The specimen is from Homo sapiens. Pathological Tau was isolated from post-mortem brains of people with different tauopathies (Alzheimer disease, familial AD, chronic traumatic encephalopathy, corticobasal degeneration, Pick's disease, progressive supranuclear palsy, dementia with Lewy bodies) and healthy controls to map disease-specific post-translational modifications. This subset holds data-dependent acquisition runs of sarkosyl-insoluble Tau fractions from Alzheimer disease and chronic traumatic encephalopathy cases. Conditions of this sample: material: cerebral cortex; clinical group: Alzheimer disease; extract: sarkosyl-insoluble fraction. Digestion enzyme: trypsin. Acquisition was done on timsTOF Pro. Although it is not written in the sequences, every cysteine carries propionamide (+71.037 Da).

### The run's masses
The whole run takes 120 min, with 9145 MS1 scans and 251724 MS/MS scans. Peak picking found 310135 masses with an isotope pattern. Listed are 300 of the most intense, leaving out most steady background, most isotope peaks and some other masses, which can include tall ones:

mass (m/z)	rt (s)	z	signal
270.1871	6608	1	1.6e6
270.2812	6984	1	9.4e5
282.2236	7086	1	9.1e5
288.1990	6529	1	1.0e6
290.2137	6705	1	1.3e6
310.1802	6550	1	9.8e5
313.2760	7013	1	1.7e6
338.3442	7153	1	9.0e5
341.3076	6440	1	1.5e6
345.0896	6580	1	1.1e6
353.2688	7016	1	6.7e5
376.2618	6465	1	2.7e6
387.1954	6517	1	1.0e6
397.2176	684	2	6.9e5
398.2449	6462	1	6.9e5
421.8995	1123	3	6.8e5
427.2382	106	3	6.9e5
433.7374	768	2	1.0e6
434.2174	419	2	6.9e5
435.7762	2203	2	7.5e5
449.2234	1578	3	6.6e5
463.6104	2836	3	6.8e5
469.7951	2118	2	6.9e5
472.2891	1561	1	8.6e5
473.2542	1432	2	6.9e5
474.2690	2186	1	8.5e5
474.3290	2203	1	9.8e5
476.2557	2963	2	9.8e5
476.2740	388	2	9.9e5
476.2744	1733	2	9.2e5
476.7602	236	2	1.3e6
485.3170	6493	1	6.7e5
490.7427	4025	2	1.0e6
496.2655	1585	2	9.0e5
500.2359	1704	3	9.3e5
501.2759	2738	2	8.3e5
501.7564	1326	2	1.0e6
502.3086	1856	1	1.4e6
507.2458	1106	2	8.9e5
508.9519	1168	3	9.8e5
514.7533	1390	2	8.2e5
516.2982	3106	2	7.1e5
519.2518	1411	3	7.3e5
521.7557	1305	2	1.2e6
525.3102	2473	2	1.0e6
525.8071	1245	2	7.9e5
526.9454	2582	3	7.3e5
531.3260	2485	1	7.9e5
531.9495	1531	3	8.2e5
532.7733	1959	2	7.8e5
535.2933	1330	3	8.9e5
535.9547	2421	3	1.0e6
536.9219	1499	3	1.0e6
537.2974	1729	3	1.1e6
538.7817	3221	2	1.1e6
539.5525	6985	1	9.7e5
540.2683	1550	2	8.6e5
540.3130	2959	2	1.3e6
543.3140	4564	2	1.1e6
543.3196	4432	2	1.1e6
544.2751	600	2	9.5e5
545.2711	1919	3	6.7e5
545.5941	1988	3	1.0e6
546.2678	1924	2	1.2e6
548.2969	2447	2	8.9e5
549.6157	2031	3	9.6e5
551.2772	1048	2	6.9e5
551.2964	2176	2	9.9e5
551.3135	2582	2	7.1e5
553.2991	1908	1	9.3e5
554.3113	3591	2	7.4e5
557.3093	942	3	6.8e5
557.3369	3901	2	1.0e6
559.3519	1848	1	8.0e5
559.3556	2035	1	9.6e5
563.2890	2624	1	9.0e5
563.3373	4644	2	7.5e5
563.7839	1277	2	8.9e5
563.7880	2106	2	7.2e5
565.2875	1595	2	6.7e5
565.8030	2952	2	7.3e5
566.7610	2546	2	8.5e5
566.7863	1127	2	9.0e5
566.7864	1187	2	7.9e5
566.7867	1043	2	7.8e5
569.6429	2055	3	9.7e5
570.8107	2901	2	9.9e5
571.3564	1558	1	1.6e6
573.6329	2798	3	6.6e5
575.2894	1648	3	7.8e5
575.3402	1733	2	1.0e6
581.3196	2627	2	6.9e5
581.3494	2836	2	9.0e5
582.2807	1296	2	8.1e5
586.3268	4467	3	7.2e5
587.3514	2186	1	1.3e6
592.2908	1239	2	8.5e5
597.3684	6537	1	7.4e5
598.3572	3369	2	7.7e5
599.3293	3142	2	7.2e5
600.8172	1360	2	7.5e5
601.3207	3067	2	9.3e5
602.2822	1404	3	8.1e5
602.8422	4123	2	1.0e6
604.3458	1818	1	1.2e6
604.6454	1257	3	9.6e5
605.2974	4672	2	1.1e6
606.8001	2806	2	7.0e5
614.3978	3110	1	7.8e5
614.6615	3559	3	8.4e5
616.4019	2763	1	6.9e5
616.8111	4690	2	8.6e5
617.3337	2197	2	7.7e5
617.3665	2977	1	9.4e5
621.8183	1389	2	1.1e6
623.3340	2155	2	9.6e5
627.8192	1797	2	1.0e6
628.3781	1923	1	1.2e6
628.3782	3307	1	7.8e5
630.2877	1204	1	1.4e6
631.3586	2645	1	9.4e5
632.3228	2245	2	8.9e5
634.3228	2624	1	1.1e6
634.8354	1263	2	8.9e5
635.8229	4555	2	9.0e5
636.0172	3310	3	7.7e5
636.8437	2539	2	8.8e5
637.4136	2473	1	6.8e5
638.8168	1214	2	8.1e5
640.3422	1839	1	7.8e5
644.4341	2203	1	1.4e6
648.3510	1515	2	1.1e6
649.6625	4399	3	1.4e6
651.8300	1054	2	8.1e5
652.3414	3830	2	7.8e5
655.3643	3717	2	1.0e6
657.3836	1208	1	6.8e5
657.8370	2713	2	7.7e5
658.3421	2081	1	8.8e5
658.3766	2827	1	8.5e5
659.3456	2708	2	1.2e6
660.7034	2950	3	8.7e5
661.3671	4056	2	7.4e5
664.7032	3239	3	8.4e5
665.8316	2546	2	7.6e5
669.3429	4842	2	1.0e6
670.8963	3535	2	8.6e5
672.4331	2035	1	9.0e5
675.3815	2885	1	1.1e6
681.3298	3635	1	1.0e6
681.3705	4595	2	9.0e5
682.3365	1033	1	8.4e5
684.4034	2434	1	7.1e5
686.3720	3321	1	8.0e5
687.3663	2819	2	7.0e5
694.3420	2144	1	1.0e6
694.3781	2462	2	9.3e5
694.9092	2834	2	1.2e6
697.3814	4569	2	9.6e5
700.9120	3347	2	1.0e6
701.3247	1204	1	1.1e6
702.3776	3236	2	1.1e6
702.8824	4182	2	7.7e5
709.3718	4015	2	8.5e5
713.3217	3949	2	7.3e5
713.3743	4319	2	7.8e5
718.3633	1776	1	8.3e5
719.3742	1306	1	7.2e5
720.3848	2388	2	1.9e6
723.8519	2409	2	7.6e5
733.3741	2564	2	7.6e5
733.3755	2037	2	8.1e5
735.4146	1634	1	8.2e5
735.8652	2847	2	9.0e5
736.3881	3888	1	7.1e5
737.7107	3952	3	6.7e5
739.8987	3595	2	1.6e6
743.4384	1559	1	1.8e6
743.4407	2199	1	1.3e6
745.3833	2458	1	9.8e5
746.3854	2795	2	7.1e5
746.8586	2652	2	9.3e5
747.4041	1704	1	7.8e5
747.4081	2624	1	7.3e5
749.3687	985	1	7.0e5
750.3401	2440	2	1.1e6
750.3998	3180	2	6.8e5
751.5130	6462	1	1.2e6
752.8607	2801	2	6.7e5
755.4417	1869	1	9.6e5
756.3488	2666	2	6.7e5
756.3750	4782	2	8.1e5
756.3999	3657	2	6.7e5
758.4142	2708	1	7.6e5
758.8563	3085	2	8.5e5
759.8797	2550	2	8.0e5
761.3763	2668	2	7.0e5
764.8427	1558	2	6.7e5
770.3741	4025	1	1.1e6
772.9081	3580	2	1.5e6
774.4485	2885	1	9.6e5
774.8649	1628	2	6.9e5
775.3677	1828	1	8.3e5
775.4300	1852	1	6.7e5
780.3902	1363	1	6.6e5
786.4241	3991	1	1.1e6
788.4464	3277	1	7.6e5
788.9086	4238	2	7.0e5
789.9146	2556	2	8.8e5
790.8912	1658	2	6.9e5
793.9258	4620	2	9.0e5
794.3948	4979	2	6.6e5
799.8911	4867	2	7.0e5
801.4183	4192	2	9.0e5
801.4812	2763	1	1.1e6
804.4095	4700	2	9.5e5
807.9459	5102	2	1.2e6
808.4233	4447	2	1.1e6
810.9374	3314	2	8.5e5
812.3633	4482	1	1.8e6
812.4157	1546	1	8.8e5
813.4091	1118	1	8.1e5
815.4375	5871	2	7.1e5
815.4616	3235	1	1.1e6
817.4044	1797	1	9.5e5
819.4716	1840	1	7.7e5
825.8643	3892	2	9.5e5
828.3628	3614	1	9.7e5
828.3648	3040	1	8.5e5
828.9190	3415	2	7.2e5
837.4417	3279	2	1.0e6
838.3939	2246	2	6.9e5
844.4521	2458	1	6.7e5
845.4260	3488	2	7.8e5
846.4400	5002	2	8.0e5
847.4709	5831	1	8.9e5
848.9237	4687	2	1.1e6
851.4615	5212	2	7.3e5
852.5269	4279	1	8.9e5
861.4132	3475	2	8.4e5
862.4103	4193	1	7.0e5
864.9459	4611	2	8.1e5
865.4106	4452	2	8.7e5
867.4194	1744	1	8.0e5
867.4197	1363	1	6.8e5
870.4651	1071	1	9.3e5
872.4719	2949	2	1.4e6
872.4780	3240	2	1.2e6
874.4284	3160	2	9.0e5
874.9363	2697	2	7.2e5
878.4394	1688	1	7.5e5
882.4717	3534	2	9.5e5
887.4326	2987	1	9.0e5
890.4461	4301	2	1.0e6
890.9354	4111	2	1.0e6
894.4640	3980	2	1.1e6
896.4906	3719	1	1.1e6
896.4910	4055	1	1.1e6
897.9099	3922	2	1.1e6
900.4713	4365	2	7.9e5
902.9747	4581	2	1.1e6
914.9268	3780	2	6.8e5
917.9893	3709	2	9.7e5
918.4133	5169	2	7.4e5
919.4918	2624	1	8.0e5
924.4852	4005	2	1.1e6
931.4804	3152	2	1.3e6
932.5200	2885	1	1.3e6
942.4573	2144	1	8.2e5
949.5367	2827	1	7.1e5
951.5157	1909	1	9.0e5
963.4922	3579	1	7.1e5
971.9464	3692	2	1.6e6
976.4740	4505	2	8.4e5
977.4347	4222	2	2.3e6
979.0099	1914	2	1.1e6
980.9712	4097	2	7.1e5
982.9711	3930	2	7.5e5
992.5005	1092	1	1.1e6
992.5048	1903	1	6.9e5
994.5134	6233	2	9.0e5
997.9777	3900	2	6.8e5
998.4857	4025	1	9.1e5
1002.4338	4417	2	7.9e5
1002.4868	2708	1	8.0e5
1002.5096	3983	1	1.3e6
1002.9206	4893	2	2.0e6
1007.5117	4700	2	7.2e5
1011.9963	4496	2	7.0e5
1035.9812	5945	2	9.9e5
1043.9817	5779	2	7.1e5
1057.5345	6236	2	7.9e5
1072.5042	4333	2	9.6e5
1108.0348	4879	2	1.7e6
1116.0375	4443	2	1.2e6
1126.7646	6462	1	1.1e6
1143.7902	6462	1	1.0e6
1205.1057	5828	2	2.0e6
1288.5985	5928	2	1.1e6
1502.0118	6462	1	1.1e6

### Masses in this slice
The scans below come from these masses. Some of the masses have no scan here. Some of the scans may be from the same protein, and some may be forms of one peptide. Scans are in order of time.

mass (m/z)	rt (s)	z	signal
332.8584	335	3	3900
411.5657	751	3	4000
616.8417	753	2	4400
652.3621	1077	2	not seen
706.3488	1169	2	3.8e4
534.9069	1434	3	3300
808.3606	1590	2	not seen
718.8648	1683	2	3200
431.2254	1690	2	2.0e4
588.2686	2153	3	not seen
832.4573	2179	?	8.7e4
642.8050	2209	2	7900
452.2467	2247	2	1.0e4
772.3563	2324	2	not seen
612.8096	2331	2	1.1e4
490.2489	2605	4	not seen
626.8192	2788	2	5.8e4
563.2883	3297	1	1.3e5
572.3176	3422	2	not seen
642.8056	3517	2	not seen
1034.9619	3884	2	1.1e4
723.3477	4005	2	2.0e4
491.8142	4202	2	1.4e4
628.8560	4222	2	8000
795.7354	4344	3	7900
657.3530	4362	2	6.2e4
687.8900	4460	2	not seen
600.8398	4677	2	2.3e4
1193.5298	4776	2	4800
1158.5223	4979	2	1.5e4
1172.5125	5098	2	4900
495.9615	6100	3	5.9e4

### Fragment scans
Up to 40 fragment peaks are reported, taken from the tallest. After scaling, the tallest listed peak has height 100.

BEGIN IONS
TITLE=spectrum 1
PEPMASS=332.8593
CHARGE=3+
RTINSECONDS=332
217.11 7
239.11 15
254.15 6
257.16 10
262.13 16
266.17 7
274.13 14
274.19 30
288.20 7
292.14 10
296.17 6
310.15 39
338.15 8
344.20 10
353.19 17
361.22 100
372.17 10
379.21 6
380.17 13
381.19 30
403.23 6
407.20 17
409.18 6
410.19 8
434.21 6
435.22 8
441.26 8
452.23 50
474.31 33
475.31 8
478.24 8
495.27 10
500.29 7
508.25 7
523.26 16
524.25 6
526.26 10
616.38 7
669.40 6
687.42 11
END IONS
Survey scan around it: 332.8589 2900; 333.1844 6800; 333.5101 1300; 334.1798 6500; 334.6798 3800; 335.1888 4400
Peak assignments: 239.11 [int. TH] | 257.16 [y2-NH3] | 262.13 [b6²⁺] | 274.19 [y2] | 292.14 [b3-H2O] | 310.15 [b3] | 344.20 [y3-NH3] | 353.19 [b8-H2O²⁺] | 361.22 [y3] | 381.19 [b4] | 434.21 [b5-H2O] | 452.23 [b5] | 474.31 [y4] | 495.27 [a6] | 523.26 [b6] | 616.38 [y6] | 669.40 [y7-H2O] | 687.42 [y7]
Peptide call: ATHAAALSVR (very high, 99%)

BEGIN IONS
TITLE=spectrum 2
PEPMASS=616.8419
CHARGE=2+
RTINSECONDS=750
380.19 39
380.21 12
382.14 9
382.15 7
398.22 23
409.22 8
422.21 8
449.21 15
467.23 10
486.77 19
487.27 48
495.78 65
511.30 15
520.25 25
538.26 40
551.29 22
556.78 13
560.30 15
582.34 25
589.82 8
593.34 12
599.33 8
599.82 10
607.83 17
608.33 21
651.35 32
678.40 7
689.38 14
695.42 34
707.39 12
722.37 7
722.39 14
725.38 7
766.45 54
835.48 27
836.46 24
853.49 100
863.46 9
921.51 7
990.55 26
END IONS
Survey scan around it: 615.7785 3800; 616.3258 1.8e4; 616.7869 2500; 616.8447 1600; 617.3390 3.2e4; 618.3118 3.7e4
Peak assignments: 380.19 [b3] | 398.22 [y3] | 409.22 [int. HSAL] | 449.21 [b4-H2O] | 467.23 [b4] | 486.77 [y9-H2O²⁺] | 487.27 [y9-NH3²⁺] | 495.78 [y9²⁺] | 511.30 [y4] | 520.25 [b5-H2O] | 538.26 [b5] | 551.29 [y10-H2O²⁺] | 560.30 [y10²⁺] | 582.34 [y5] | 607.83 [parent-H2O²⁺] | 608.33 [parent-NH3²⁺] | 651.35 [b6] | 678.40 [y6-NH3] | 695.42 [y6] | 722.39 [b7] | 766.45 [y7] | 835.48 [b8] | 836.46 [y8-NH3] | 853.49 [y8] | 990.55 [y9]
Peptide call: LEHSALAINHK (very high, 99%)

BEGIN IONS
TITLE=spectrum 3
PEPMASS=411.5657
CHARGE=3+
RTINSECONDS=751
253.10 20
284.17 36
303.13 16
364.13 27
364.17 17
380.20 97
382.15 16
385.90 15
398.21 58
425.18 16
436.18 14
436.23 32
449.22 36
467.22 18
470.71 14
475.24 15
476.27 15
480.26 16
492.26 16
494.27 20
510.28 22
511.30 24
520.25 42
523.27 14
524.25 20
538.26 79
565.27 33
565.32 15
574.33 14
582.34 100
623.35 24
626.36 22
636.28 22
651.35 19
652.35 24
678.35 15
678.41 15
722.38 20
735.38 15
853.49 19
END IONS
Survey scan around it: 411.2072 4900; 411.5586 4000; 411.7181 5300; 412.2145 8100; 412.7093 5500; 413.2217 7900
The same neutral mass as scan 2, in a different charge state and at about the same time. Shared peaks include scan 2's b4, b5, b6, b7, y3, y4, y5 and y8.
Peak assignments: 284.17 [y2] | 380.20 [b3] | 398.21 [y3] | 425.18 [int. EHSA] | 436.23 [int. AINH] | 449.22 [b4-H2O] | 467.22 [b4] | 494.27 [y4-NH3] | 511.30 [y4] | 520.25 [b5-H2O] | 538.26 [b5] | 565.32 [y5-NH3] | 582.34 [y5] | 651.35 [b6] | 722.38 [b7] | 853.49 [y8]
Peptide call: LEHSALAINHK (very high, 99%)

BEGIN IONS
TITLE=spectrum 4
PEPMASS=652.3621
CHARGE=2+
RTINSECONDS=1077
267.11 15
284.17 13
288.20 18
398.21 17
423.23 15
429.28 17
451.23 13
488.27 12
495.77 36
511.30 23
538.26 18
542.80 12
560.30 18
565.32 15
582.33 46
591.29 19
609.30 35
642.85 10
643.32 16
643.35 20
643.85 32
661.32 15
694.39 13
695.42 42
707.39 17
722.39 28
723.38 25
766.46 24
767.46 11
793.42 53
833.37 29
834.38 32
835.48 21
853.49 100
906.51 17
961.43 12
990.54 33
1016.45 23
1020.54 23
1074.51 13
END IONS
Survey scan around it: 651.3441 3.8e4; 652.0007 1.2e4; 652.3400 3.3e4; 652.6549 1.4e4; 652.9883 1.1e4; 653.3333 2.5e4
Compared with scan 3, the neutral mass is about 71.03 Da heavier. Recurring here: that scan's y2, y3, y4, y5 and y8. Moved by the same mass: scan 3's b3 to 451.23 (b4 here), b4 to 538.26 (b5 here), b5 to 609.30 (b6 here), b6 to 722.39 (b7 here), b7 to 793.42 (b8 here).
Peak assignments: 267.11 [int. EH] | 284.17 [y2] | 398.21 [y3] | 451.23 [b4] | 495.77 [y9²⁺] | 511.30 [y4] | 538.26 [b5] | 560.30 [y10²⁺] | 565.32 [y5-NH3] | 582.33 [y5] | 591.29 [b6-H2O] | 609.30 [b6] | 643.35 [parent-H2O²⁺] | 643.85 [parent-NH3²⁺] | 694.39 [a7] | 695.42 [y6] | 722.39 [b7] | 766.46 [y7] | 793.42 [b8] | 835.48 [y8-H2O] | 853.49 [y8] | 906.51 [b9] | 990.54 [y9] | 1020.54 [b10]
Peptide call: ALEHSALAINHK (very high, 99%)

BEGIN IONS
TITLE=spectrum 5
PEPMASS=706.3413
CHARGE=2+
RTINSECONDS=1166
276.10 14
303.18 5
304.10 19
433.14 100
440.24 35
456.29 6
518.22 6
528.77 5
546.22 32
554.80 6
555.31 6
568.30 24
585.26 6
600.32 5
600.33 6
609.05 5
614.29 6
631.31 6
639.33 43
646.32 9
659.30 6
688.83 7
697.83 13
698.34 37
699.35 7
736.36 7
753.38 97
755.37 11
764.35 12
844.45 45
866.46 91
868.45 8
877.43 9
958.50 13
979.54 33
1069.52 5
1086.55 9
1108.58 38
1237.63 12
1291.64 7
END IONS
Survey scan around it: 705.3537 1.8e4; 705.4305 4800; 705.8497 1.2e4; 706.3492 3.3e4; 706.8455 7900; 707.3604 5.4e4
Peak assignments: 276.10 [a2] | 303.18 [y2] | 304.10 [b2] | 433.14 [b3] | 440.24 [y3] | 546.22 [b4] | 554.80 [y9²⁺] | 568.30 [y4] | 631.31 [a5] | 639.33 [y5] | 659.30 [b5] | 697.83 [parent-NH3²⁺] | 736.36 [y6-NH3] | 753.38 [y6] | 866.46 [y7] | 979.54 [y8] | 1108.58 [y9] | 1237.63 [y10]
Peptide call: CEELLNAQHQR (very high, 99%)

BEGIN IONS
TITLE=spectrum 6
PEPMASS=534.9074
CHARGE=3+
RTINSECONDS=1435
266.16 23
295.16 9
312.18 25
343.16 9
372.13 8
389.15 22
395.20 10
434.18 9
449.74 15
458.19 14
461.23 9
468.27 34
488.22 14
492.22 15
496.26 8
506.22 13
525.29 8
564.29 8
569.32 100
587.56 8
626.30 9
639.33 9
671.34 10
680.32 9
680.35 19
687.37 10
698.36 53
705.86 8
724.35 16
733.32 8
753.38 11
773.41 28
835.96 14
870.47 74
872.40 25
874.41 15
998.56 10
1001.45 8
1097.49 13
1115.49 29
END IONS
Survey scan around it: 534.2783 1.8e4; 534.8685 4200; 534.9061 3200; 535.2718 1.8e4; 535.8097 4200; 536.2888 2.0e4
Peak assignments: 312.18 [y2] | 343.16 [int. VNE] | 389.15 [b3] | 395.20 [int. TGVH] | 458.19 [int. DVNE] | 468.27 [y4] | 488.22 [b4] | 492.22 [y8-H2O²⁺] | 569.32 [y5] | 680.35 [y6-H2O] | 698.36 [y6] | 872.40 [y7] | 1001.45 [y8] | 1097.49 [y9-H2O] | 1115.49 [y9]
Peptide call: CVDVNECETGVHR (very high, 99%)

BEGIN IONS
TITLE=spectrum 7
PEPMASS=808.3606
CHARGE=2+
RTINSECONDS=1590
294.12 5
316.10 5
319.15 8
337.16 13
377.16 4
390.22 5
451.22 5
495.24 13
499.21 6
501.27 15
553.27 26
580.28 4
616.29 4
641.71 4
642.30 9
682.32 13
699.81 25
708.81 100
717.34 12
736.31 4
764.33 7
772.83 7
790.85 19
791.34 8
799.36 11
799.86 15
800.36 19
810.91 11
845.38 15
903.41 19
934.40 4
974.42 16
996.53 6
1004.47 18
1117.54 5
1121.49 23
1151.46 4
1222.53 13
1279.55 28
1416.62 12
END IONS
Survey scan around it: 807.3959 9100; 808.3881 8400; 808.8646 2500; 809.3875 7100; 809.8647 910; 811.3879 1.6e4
Peak assignments: 319.15 [b3-H2O] | 337.16 [b3] | 377.16 [b4-NH3] | 390.22 [y3] | 495.24 [b5] | 553.27 [y4] | 642.30 [b6] | 682.32 [y5] | 699.81 [y11-H2O²⁺] | 708.81 [y11²⁺] | 764.33 [y12-NH3²⁺] | 772.83 [y12²⁺] | 799.36 [parent-H2O²⁺] | 799.86 [parent-NH3²⁺] | 800.36 [parent-NH3²⁺ M+1] | 845.38 [y6] | 934.40 [b8] | 974.42 [y7] | 1121.49 [y8] | 1222.53 [y9] | 1279.55 [y10] | 1416.62 [y11]
Peptide call: AQHGTFEYEYSQR (very high, 99%)

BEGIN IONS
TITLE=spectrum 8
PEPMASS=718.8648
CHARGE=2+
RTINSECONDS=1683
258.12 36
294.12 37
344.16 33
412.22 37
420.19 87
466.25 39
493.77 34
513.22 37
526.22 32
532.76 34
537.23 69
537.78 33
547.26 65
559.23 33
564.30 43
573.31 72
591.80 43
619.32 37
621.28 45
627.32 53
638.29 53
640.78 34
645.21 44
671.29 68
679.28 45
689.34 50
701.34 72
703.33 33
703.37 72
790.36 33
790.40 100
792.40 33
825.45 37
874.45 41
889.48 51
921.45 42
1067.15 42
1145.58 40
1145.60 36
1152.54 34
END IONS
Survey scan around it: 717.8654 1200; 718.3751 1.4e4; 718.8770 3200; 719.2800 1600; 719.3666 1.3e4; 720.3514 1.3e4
Peak assignments: 420.19 [b3] | 564.30 [y10-H2O²⁺] | 573.31 [y10²⁺] | 703.37 [y6] | 790.40 [y7] | 889.48 [y8] | 1145.60 [y10]
Peptide call: YQQQVSSLEAQR (moderate, 70%)

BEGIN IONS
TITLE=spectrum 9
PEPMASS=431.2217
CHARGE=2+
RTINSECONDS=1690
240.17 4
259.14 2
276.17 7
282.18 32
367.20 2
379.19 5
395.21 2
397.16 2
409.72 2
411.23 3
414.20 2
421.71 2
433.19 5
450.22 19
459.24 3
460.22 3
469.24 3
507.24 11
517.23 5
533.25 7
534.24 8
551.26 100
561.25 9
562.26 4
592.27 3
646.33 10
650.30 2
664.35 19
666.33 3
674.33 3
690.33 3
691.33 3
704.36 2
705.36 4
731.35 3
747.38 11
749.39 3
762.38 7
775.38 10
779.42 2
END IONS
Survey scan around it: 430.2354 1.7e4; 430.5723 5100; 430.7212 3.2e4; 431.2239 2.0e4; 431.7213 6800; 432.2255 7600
Peak assignments: no ion series assigned
Peptide call: none found

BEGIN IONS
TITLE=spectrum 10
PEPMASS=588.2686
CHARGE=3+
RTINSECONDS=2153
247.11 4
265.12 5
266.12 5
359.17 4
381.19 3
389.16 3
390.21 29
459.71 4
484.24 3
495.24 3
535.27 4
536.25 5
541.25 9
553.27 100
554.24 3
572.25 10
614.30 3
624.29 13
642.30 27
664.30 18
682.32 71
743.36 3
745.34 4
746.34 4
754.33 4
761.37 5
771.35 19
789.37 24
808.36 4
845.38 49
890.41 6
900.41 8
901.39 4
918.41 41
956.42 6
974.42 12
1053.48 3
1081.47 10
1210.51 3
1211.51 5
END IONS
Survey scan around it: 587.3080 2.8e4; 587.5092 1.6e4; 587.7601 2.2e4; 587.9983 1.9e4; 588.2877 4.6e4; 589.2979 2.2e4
Compared with scan 7, the neutral mass is about 147.08 Da heavier. Recurring here: scan 7's y3, y4, y5, y6 and y7. Shifted by that mass: scan 7's b3 to 484.24 (b4 here), b5 to 642.30 (b6 here), b6 to 789.37 (b7 here), b8 to 1081.47 (b9 here).
Peak assignments: 390.21 [y3] | 459.71 [b8²⁺] | 484.24 [b4] | 535.27 [y4-H2O] | 536.25 [y4-NH3] | 541.25 [b5] | 553.27 [y4] | 614.30 [a6] | 624.29 [b6-H2O] | 642.30 [b6] | 664.30 [y5-H2O] | 682.32 [y5] | 771.35 [b7-H2O] | 789.37 [b7] | 808.36 [y13²⁺] | 845.38 [y6] | 890.41 [a8] | 900.41 [b8-H2O] | 901.39 [b8-NH3] | 918.41 [b8] | 956.42 [y7-H2O] | 974.42 [y7] | 1053.48 [a9] | 1081.47 [b9] | 1210.51 [b10]
Peptide call: FAQHGTFEYEYSQR (very high, 99%)

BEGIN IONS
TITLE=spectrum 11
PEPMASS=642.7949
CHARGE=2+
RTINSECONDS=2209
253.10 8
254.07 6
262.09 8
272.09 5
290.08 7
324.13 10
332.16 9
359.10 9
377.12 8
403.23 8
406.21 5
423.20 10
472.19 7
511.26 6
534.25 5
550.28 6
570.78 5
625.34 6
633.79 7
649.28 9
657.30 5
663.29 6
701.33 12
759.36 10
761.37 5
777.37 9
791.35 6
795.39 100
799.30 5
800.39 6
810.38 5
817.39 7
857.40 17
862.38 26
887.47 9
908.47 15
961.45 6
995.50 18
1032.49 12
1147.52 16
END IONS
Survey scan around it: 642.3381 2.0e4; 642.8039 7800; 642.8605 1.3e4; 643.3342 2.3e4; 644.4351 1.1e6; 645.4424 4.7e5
Peak assignments: 262.09 [a2] | 290.08 [b2] | 332.16 [int. PYA] | 359.10 [b3-H2O] | 377.12 [b3] | 472.19 [b4-H2O] | 633.79 [parent-H2O²⁺] | 649.28 [int. PYATES] | 777.37 [y7-H2O] | 795.39 [y7] | 908.47 [y8] | 995.50 [y9]
Peptide call: DCSLPYATESK (high, 90%)

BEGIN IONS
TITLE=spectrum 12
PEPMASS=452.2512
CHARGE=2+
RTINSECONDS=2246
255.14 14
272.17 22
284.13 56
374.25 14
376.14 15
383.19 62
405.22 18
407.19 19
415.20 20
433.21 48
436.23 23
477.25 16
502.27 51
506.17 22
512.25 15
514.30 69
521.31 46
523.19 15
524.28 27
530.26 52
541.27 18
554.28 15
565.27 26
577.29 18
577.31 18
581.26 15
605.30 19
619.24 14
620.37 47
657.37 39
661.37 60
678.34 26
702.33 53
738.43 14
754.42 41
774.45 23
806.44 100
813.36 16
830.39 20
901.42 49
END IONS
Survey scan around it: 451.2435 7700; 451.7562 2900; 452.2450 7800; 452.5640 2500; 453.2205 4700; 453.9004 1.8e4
Peak assignments: 284.13 [b3] | 374.25 [y3] | 383.19 [b4] | 433.21 [int. GEVF] | 502.27 [a5] | 512.25 [b5-H2O] | 521.31 [y4] | 530.26 [b5] | 620.37 [y5] | 806.44 [y7]
Peptide call: PGEVFINK (high, 95%)

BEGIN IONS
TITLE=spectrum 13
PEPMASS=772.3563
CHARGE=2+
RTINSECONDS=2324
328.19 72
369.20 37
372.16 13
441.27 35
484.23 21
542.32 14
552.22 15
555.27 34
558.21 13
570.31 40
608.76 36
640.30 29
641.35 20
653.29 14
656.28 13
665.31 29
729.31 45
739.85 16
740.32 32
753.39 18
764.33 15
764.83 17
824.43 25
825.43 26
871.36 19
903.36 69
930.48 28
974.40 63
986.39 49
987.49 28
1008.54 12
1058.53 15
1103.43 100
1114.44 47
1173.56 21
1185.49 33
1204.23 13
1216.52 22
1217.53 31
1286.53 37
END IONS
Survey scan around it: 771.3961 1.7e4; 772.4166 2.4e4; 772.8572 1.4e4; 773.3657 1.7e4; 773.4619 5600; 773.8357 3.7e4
Peak assignments: 328.19 [b3] | 369.20 [y3] | 441.27 [b4] | 484.23 [y4] | 542.32 [a5] | 552.22 [y9²⁺] | 555.27 [y5] | 570.31 [b5] | 608.76 [y10²⁺] | 641.35 [b6] | 665.31 [y11²⁺] | 729.31 [y6] | 903.36 [y7] | 974.40 [y8] | 1103.43 [y9] | 1216.52 [y10] | 1217.53 [y10 M+1]
Peptide call: DVLLEACCADGHR (very high, 99%)

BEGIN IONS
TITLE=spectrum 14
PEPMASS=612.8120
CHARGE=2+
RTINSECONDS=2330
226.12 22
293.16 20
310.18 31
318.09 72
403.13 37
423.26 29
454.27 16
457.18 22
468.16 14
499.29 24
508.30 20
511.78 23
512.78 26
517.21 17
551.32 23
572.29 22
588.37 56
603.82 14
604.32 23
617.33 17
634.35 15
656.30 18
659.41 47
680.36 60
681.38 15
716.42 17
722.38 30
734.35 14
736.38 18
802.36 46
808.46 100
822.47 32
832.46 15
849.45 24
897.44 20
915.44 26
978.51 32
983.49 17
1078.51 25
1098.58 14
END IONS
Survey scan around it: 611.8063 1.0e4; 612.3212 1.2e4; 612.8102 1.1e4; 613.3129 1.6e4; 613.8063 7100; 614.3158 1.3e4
Peak assignments: 310.18 [y2] | 318.09 [b3] | 423.26 [y3] | 454.27 [y7²⁺] | 511.78 [y8²⁺] | 551.32 [y4] | 656.30 [b6-H2O] | 680.36 [y5] | 802.36 [b7] | 808.46 [y6] | 897.44 [b8-H2O] | 915.44 [b8] | 1078.51 [b9]
Peptide call: SDDVKEQIYK (very high, 99%)

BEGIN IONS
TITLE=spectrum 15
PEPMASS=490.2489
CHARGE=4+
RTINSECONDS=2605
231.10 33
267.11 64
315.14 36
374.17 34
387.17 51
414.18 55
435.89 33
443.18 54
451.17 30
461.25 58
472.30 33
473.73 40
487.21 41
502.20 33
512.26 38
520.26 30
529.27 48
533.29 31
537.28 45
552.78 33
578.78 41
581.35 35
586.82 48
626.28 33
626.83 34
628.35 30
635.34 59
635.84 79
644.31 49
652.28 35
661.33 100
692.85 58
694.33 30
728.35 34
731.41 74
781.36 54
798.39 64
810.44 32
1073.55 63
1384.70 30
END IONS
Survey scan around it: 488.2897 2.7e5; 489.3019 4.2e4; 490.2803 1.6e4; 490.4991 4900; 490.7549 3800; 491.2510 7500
Peak assignments: 387.17 [int. EAW] | 414.18 [int. FHE] | 443.18 [int. TEDP] | 461.25 [y3] | 537.28 [y8²⁺] | 586.82 [y9²⁺] | 626.83 [y10-NH3²⁺] | 635.34 [y10²⁺] | 635.84 [y10²⁺ M+1] | 644.31 [y5-NH3] | 661.33 [y5] | 692.85 [y11²⁺] | 781.36 [y6-NH3] | 798.39 [y6] | 1073.55 [y8] | 1384.70 [y11]
Peptide call: ITETEDPVKFHEAWQK (high, 90%)

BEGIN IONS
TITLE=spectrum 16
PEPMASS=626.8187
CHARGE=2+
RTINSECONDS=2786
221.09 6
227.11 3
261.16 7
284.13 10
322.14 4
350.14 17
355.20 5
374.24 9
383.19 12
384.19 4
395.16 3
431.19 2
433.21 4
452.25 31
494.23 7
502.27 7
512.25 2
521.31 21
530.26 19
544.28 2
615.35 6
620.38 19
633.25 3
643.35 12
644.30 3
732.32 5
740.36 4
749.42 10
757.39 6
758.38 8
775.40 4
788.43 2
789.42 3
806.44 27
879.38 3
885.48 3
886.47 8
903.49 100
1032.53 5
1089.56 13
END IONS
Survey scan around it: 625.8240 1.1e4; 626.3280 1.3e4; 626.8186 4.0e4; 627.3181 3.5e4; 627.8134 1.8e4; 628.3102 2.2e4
Against scan 12, the neutral mass is about 349.14 Da heavier. The peaks in common include scan 12's y3, y4, y5 and y7. Moved by the same mass: scan 12's b3 to 633.25 (b6 here), b4 to 732.32 (b7 here), b5 to 879.38 (b8 here).
Peak assignments: 221.09 [b2] | 227.11 [int. EP] | 261.16 [y2] | 284.13 [int. GEP] | 322.14 [a3] | 350.14 [b3] | 374.24 [y3] | 383.19 [int. PGEV] | 433.21 [int. GEVF] | 452.25 [y8²⁺] | 521.31 [y4] | 530.26 [int. PGEVF] | 620.38 [y5] | 633.25 [b6] | 643.35 [int. PGEVFI] | 732.32 [b7] | 749.42 [y6] | 788.43 [y7-H2O] | 789.42 [y7-NH3] | 806.44 [y7] | 879.38 [b8] | 885.48 [y8-H2O] | 886.47 [y8-NH3] | 903.49 [y8] | 1032.53 [y9] | 1089.56 [y10]
Peptide call: YGEPGEVFINK (very high, 99%)

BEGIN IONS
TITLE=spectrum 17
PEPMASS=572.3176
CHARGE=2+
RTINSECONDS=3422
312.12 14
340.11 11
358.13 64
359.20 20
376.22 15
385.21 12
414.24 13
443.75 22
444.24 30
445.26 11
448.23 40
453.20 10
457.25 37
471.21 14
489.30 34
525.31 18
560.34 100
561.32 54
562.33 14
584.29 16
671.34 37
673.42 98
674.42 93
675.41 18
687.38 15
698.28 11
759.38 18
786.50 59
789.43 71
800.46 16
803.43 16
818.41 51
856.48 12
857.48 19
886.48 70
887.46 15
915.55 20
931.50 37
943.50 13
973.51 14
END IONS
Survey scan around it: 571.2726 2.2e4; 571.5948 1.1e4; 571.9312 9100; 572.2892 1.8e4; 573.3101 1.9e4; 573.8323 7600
Peak assignments: 443.75 [y7²⁺] | 448.23 [y3] | 561.32 [y4] | 789.43 [y6] | 886.48 [y7] | 973.51 [y8]
Peptide call: GLSPDLIVCR (very high, 99%)

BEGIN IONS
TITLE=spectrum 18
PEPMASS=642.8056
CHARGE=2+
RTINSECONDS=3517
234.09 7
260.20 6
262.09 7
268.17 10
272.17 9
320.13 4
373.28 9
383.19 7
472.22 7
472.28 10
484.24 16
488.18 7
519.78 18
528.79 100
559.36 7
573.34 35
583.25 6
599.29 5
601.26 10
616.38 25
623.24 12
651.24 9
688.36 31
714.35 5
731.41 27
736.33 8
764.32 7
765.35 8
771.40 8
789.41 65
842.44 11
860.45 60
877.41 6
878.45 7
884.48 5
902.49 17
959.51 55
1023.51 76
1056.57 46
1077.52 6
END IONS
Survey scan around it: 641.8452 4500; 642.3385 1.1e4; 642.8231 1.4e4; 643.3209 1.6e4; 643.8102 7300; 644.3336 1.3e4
Peak assignments: 234.09 [a2] | 260.20 [y2] | 262.09 [b2] | 373.28 [y3] | 472.22 [int. DGWL] | 488.18 [int. EDGW] | 559.36 [y4] | 599.29 [y9²⁺] | 616.38 [y5] | 731.41 [y6] | 842.44 [y7-H2O] | 860.45 [y7] | 1023.51 [y8]
Peptide call: SCYEDGWLIK (very high, 99%)
Another precursor seems to contribute: DIPGLTDTTVPR (2+, m/z 642.84): 272.17 [y2] | 383.19 [b4] | 573.34 [y5] | 688.36 [y6] | 789.41 [y7] | 902.49 [y8] | 959.51 [y9] | 1056.57 [y10]

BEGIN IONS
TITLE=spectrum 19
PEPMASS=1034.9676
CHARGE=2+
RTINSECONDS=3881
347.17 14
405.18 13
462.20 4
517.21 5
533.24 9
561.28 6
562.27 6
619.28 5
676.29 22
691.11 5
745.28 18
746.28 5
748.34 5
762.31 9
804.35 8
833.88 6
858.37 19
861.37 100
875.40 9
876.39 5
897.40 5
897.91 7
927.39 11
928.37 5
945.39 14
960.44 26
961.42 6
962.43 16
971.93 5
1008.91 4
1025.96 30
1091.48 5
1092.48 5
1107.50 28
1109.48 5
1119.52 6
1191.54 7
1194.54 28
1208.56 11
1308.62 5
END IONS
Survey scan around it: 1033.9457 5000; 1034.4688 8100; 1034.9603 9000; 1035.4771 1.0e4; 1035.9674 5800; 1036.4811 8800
Peak assignments: 347.17 [y3] | 405.18 [b3] | 462.20 [y4] | 533.24 [b4] | 676.29 [y6] | 745.28 [b6-NH3] | 762.31 [b6] | 804.35 [y7] | 858.37 [b7-NH3] | 861.37 [y8] | 875.40 [b7] | 897.40 [y16²⁺] | 897.91 [y16²⁺ M+1] | 945.39 [b8-NH3] | 960.44 [y9] | 962.43 [b8] | 1025.96 [parent-H2O²⁺] | 1091.48 [b9-H2O] | 1092.48 [b9-NH3] | 1107.50 [y10] | 1109.48 [b9] | 1191.54 [b10-NH3] | 1194.54 [y11] | 1208.56 [b10]
Peptide call: QFEQNDLSFVGQDVDGDR (very high, 99%)

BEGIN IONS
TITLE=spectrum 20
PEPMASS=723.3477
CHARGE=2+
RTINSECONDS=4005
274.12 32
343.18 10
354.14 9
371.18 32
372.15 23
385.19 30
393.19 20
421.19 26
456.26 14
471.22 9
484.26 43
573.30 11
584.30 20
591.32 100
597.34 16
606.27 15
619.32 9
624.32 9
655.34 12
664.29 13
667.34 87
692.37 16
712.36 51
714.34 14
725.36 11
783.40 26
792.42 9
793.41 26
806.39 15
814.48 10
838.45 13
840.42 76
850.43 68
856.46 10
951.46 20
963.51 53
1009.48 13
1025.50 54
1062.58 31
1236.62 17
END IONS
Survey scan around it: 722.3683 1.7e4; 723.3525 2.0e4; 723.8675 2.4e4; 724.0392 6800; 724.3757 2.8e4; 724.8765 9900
Peak assignments: no ion series assigned
Peptide call: unassigned

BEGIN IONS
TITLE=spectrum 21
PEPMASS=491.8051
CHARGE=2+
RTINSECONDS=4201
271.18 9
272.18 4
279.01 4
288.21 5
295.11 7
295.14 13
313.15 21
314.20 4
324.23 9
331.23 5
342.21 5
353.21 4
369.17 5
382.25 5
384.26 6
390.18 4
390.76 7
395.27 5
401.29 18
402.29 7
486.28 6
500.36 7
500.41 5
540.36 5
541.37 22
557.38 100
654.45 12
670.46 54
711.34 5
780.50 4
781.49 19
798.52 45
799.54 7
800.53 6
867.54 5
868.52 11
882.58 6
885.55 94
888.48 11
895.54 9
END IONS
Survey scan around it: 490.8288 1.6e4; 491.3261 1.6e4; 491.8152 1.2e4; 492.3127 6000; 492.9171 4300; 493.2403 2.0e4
Peak assignments: 271.18 [y2-NH3] | 288.21 [y2] | 295.14 [b3-H2O] | 313.15 [b3] | 384.26 [y3-NH3] | 401.29 [y3] | 500.36 [y4] | 540.36 [y5-NH3] | 557.38 [y5] | 670.46 [y6] | 781.49 [y7-NH3] | 798.52 [y7] | 867.54 [y8-H2O] | 868.52 [y8-NH3] | 885.55 [y8]
Peptide call: PSQIGVILR (very high, 99%)

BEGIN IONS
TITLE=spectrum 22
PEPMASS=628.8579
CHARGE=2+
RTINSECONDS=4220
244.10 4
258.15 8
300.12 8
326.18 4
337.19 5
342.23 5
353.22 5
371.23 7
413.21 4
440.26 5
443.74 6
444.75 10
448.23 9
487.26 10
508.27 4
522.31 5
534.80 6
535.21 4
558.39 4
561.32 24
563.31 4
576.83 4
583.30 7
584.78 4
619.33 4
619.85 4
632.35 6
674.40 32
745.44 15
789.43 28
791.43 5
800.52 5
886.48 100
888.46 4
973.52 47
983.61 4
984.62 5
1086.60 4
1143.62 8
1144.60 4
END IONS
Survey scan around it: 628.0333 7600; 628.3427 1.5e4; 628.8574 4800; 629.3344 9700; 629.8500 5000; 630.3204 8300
Compared with scan 17, this peptide measures about 113.08 Da heavier. Recurring here: that scan's y3, y4, y6, y7, y7²⁺ and y8.
Peak assignments: 300.12 [int. SPD] | 353.22 [b4-H2O] | 371.23 [b4] | 443.74 [y7²⁺] | 448.23 [y3] | 487.26 [y8²⁺] | 534.80 [y9-H2O²⁺] | 561.32 [y4] | 563.31 [y10-H2O²⁺] | 619.85 [parent-H2O²⁺] | 674.40 [y5] | 789.43 [y6] | 886.48 [y7] | 973.52 [y8] | 1086.60 [y9] | 1143.62 [y10]
Peptide call: LGLSPDLIVCR (very high, 99%)

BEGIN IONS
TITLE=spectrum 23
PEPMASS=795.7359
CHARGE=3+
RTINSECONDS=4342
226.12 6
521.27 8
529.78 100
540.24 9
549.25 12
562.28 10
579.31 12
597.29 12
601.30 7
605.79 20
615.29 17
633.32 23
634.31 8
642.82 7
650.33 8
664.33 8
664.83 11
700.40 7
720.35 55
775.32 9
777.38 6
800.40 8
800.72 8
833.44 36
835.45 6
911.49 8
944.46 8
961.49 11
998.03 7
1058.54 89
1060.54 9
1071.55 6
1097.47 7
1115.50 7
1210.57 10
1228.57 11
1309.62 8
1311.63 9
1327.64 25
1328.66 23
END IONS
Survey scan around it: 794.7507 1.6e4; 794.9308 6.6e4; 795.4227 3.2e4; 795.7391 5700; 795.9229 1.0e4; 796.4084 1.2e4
Peak assignments: 226.12 [int. PQ] | 521.27 [y10-NH3²⁺] | 529.78 [y10²⁺] | 549.25 [b9-H2O²⁺] | 562.28 [y5] | 579.31 [y11²⁺] | 605.79 [b10-H2O²⁺] | 633.32 [y6] | 664.33 [b11²⁺] | 664.83 [b11²⁺ M+1] | 720.35 [y7] | 775.32 [b6-NH3] | 833.44 [y8] | 944.46 [y9-NH3] | 961.49 [y9] | 998.03 [y18²⁺] | 1058.54 [y10] | 1071.55 [y19²⁺] | 1097.47 [b9-H2O] | 1115.50 [b9] | 1210.57 [b10-H2O] | 1228.57 [b10] | 1309.62 [b11-H2O] | 1327.64 [b11]
Peptide call: ENFCNIHVSLVPQLSATGEQK (very high, 99%)

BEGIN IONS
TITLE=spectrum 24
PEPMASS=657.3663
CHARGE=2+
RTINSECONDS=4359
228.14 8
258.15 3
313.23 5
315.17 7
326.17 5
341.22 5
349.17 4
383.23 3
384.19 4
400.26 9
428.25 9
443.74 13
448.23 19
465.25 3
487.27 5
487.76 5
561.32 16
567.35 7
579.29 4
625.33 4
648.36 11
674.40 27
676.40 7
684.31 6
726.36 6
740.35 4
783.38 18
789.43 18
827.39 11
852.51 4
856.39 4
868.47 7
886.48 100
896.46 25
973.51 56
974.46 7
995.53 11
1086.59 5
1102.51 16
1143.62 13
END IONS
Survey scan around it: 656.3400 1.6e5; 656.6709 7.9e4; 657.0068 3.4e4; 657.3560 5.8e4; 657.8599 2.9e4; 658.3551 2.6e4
Relative to scan 22, this peptide measures about 57.02 Da heavier. Shared peaks include scan 22's y5, y6, y7, y7²⁺, y8, y8²⁺, y9 and y10. Moved by the same mass: scan 22's b4 to 428.25 (b5 here).
Peak assignments: 228.14 [b3] | 258.15 [int. GLS] | 313.23 [a4] | 326.17 [int. PDL] | 341.22 [b4] | 349.17 [y2] | 400.26 [a5] | 428.25 [b5] | 443.74 [y7²⁺] | 448.23 [y3] | 487.27 [y8²⁺] | 487.76 [y8²⁺ M+1] | 561.32 [y4] | 648.36 [parent-H2O²⁺] | 674.40 [y5] | 789.43 [y6] | 868.47 [y7-H2O] | 886.48 [y7] | 973.51 [y8] | 1086.59 [y9] | 1143.62 [y10]
Peptide call: GLGLSPDLIVCR (very high, 99%)

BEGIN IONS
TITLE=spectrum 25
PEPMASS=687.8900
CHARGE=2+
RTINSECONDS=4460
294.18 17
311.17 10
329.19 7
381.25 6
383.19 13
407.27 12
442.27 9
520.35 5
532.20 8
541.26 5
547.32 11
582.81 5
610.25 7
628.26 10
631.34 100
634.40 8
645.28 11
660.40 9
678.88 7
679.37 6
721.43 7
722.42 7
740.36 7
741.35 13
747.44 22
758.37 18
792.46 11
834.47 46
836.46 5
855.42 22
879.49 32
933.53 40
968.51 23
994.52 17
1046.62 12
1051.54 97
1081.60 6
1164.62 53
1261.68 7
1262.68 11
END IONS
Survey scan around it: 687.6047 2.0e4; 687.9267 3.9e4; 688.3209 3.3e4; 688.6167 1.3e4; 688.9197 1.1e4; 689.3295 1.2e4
Peak assignments: 294.18 [y2] | 381.25 [b4] | 383.19 [int. PIGD] | 407.27 [y3] | 520.35 [y4] | 582.81 [y11²⁺] | 631.34 [y12²⁺] | 634.40 [y5] | 678.88 [parent-H2O²⁺] | 679.37 [parent-NH3²⁺] | 721.43 [y6] | 792.46 [y7] | 855.42 [b9] | 879.49 [y8] | 968.51 [b10] | 994.52 [y9] | 1051.54 [y10] | 1081.60 [b11] | 1164.62 [y11] | 1261.68 [y12] | 1262.68 [y12 M+1]
Peptide call: LPIGDSASNLLFK (very high, 99%)

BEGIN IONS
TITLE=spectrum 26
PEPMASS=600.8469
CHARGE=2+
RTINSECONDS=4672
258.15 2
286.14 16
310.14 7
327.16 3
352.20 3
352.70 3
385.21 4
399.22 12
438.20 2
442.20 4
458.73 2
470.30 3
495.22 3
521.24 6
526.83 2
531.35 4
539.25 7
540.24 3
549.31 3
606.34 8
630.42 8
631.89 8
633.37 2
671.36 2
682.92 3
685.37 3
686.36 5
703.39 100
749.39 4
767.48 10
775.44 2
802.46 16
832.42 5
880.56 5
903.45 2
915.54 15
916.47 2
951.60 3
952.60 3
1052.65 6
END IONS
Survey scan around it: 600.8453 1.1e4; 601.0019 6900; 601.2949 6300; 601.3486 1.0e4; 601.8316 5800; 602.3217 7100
Peak assignments: 258.15 [a3] | 286.14 [b3] | 352.20 [y7²⁺] | 399.22 [b4] | 549.31 [y5] | 606.34 [y6] | 686.36 [y7-NH3] | 703.39 [y7] | 802.46 [y8] | 915.54 [y9]
Peptide call: DGILVPGGFGIR (high, 90%)

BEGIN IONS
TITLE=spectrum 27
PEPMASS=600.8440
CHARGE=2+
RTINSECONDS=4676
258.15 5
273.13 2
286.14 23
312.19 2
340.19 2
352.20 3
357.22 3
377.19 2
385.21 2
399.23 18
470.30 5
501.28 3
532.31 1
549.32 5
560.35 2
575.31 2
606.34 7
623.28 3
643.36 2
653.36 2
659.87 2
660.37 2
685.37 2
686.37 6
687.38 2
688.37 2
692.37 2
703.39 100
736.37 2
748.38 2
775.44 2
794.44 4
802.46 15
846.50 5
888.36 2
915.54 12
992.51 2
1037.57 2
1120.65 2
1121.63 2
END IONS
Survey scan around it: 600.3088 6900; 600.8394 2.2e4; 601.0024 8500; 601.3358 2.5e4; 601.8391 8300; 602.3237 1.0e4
Same precursor as scan 26 and at about the same time. Shared peaks include that scan's b3, b4, y5, y6, y7, y7²⁺, y8 and y9.
Peak assignments: 258.15 [a3] | 286.14 [b3] | 352.20 [y7²⁺] | 399.23 [b4] | 549.32 [y5] | 606.34 [y6] | 686.37 [y7-NH3] | 703.39 [y7] | 802.46 [y8] | 915.54 [y9]
Peptide call: DGILVPGGFGIR (high, 90%)

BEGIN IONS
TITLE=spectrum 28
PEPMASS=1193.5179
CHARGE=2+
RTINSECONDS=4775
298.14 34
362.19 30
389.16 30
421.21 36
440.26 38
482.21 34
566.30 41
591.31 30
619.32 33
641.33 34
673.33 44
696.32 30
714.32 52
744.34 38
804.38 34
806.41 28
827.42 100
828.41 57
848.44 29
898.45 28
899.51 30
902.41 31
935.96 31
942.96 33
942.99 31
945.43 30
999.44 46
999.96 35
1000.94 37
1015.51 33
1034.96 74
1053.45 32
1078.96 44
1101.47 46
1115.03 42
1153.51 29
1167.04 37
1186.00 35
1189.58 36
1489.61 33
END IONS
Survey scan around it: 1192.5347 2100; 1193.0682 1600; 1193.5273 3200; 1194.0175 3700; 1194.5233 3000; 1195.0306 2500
Peak assignments: 389.16 [b3] | 673.33 [y5] | 696.32 [b6-H2O] | 714.32 [b6] | 744.34 [y6] | 827.42 [b7] | 898.45 [b8] | 999.44 [y17²⁺] | 1034.96 [y18²⁺] | 1053.45 [y9-NH3]
Peptide call: WMAPEVIACDENPDATYDFK (moderate, 75%)

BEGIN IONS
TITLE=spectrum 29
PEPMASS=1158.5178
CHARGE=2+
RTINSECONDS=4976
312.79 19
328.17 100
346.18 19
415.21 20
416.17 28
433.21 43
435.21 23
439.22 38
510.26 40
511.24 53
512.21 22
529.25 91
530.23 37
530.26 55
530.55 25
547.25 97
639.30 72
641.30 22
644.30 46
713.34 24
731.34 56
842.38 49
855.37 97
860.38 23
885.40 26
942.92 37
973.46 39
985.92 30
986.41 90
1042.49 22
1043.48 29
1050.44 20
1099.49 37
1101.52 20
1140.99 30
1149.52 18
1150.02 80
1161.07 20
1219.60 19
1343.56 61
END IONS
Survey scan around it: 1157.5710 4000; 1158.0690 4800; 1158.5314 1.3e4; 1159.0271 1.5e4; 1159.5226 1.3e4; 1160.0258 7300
Peak assignments: 328.17 [b3-H2O] | 346.18 [b3] | 415.21 [b4-H2O] | 433.21 [b4] | 439.22 [y3] | 510.26 [y4] | 529.25 [b5-H2O] | 530.23 [b5-NH3] | 547.25 [b5] | 639.30 [y5] | 644.30 [b6] | 713.34 [b7-H2O] | 731.34 [b7] | 842.38 [b8-H2O] | 855.37 [y7] | 860.38 [b8] | 885.40 [y15²⁺] | 973.46 [b9] | 985.92 [y17²⁺] | 986.41 [y8] | 1042.49 [y18²⁺] | 1099.49 [y9] | 1149.52 [parent-H2O²⁺] | 1150.02 [parent-NH3²⁺] | 1343.56 [y11]
Peptide call: MTLSNPSELDELMSEEAYEK (very high, 99%)

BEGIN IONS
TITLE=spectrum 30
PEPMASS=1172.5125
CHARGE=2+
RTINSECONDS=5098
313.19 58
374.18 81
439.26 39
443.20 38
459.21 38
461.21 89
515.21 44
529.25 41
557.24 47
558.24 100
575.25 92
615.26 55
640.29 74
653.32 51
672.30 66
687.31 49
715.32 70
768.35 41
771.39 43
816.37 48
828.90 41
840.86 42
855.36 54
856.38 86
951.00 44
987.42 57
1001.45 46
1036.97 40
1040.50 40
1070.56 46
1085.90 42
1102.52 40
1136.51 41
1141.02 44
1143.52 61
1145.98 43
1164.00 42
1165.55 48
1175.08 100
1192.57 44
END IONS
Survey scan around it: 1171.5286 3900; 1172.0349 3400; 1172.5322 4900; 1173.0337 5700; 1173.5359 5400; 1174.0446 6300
Peak assignments: 374.18 [b3] | 443.20 [b4-H2O] | 461.21 [b4] | 557.24 [b5-H2O] | 575.25 [b5] | 672.30 [b6] | 768.35 [y6] | 855.36 [y7] | 1001.45 [b9] | 1164.00 [parent-NH3²⁺]
Peptide call: (fo)-MTLSNPSELDELMSEEAYEK (low, 40%)

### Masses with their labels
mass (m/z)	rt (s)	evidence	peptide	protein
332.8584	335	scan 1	ATHAAALSVR	SFPQ
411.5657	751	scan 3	LEHSALAINHK	CTPS2 (or a close relative)
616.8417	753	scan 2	LEHSALAINHK	CTPS2 (or a close relative)
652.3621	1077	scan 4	ALEHSALAINHK	CTPS2 (or a close relative)
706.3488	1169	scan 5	CEELLNAQHQR	CCDC91
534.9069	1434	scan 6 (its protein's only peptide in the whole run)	CVDVNECETGVHR	FBLN2 (rests on one peptide)
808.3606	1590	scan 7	AQHGTFEYEYSQR	SFPQ
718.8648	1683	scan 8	YQQQVSSLEAQR (uncertain)	CEP63, if the peptide is right
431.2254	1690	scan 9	not assigned	-
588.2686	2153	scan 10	FAQHGTFEYEYSQR	SFPQ
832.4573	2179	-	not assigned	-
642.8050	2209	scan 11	DCSLPYATESK	FBLN1
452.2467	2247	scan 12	PGEVFINK	SFPQ
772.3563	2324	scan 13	DVLLEACCADGHR	FBLN1
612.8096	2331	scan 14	SDDVKEQIYK	RPS13
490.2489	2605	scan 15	ITETEDPVKFHEAWQK	CTPS2
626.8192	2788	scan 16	YGEPGEVFINK	SFPQ
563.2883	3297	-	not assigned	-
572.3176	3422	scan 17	GLSPDLIVCR	CTPS2
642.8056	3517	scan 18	SCYEDGWLIK	GCSH
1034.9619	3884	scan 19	QFEQNDLSFVGQDVDGDR	CTPS2
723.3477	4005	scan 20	not assigned	-
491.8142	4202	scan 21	PSQIGVILR	RPS13
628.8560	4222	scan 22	LGLSPDLIVCR	CTPS2
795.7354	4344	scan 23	ENFCNIHVSLVPQLSATGEQK	CTPS2
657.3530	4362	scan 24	GLGLSPDLIVCR	CTPS2
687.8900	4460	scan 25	LPIGDSASNLLFK	CTPS2
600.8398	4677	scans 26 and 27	DGILVPGGFGIR	CTPS2
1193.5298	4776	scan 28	WMAPEVIACDENPDATYDFK (uncertain)	TNIK, if the peptide is right
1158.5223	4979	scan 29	MTLSNPSELDELMSEEAYEK	GCSH
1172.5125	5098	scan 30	(fo)-MTLSNPSELDELMSEEAYEK (only a guess)	GCSH, if the peptide is right
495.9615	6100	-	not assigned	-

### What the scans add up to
- Scans 1, 7, 10, 12 and 16: 5 peptides of Splicing factor, proline- and glutamine-rich (SFPQ, P23246). These scans cover residues 320-330, 367-376 and 480-493 of its 707 residues.
- Scans 2, 3, 4, 15, 17, 19, 22, 23, 24, 25, 26 and 27: 10 peptides of CTP synthase 2 (CTPS2, Q9NRF8). These scans cover residues 173-193, 206-217, 272-284, 320-331, 345-360, 365-376 and 491-508 of its 586 residues. 2 of the peptides could also come from a close relative.
- Scans 11 and 13: 2 peptides of Fibulin-1 (FBLN1, P23142). These scans cover residues 30-42 and 49-59 of its 703 residues.
- Scans 14 and 21: 2 peptides of Small ribosomal subunit protein uS15 (RPS13, P62277). These scans cover residues 30-39 and 47-55 of its 151 residues.
- Scans 18 and 29: 2 peptides of Glycine cleavage system H protein, mitochondrial (GCSH, P23434). These scans cover residues 137-166 of its 173 residues. Scan 30 may belong here too.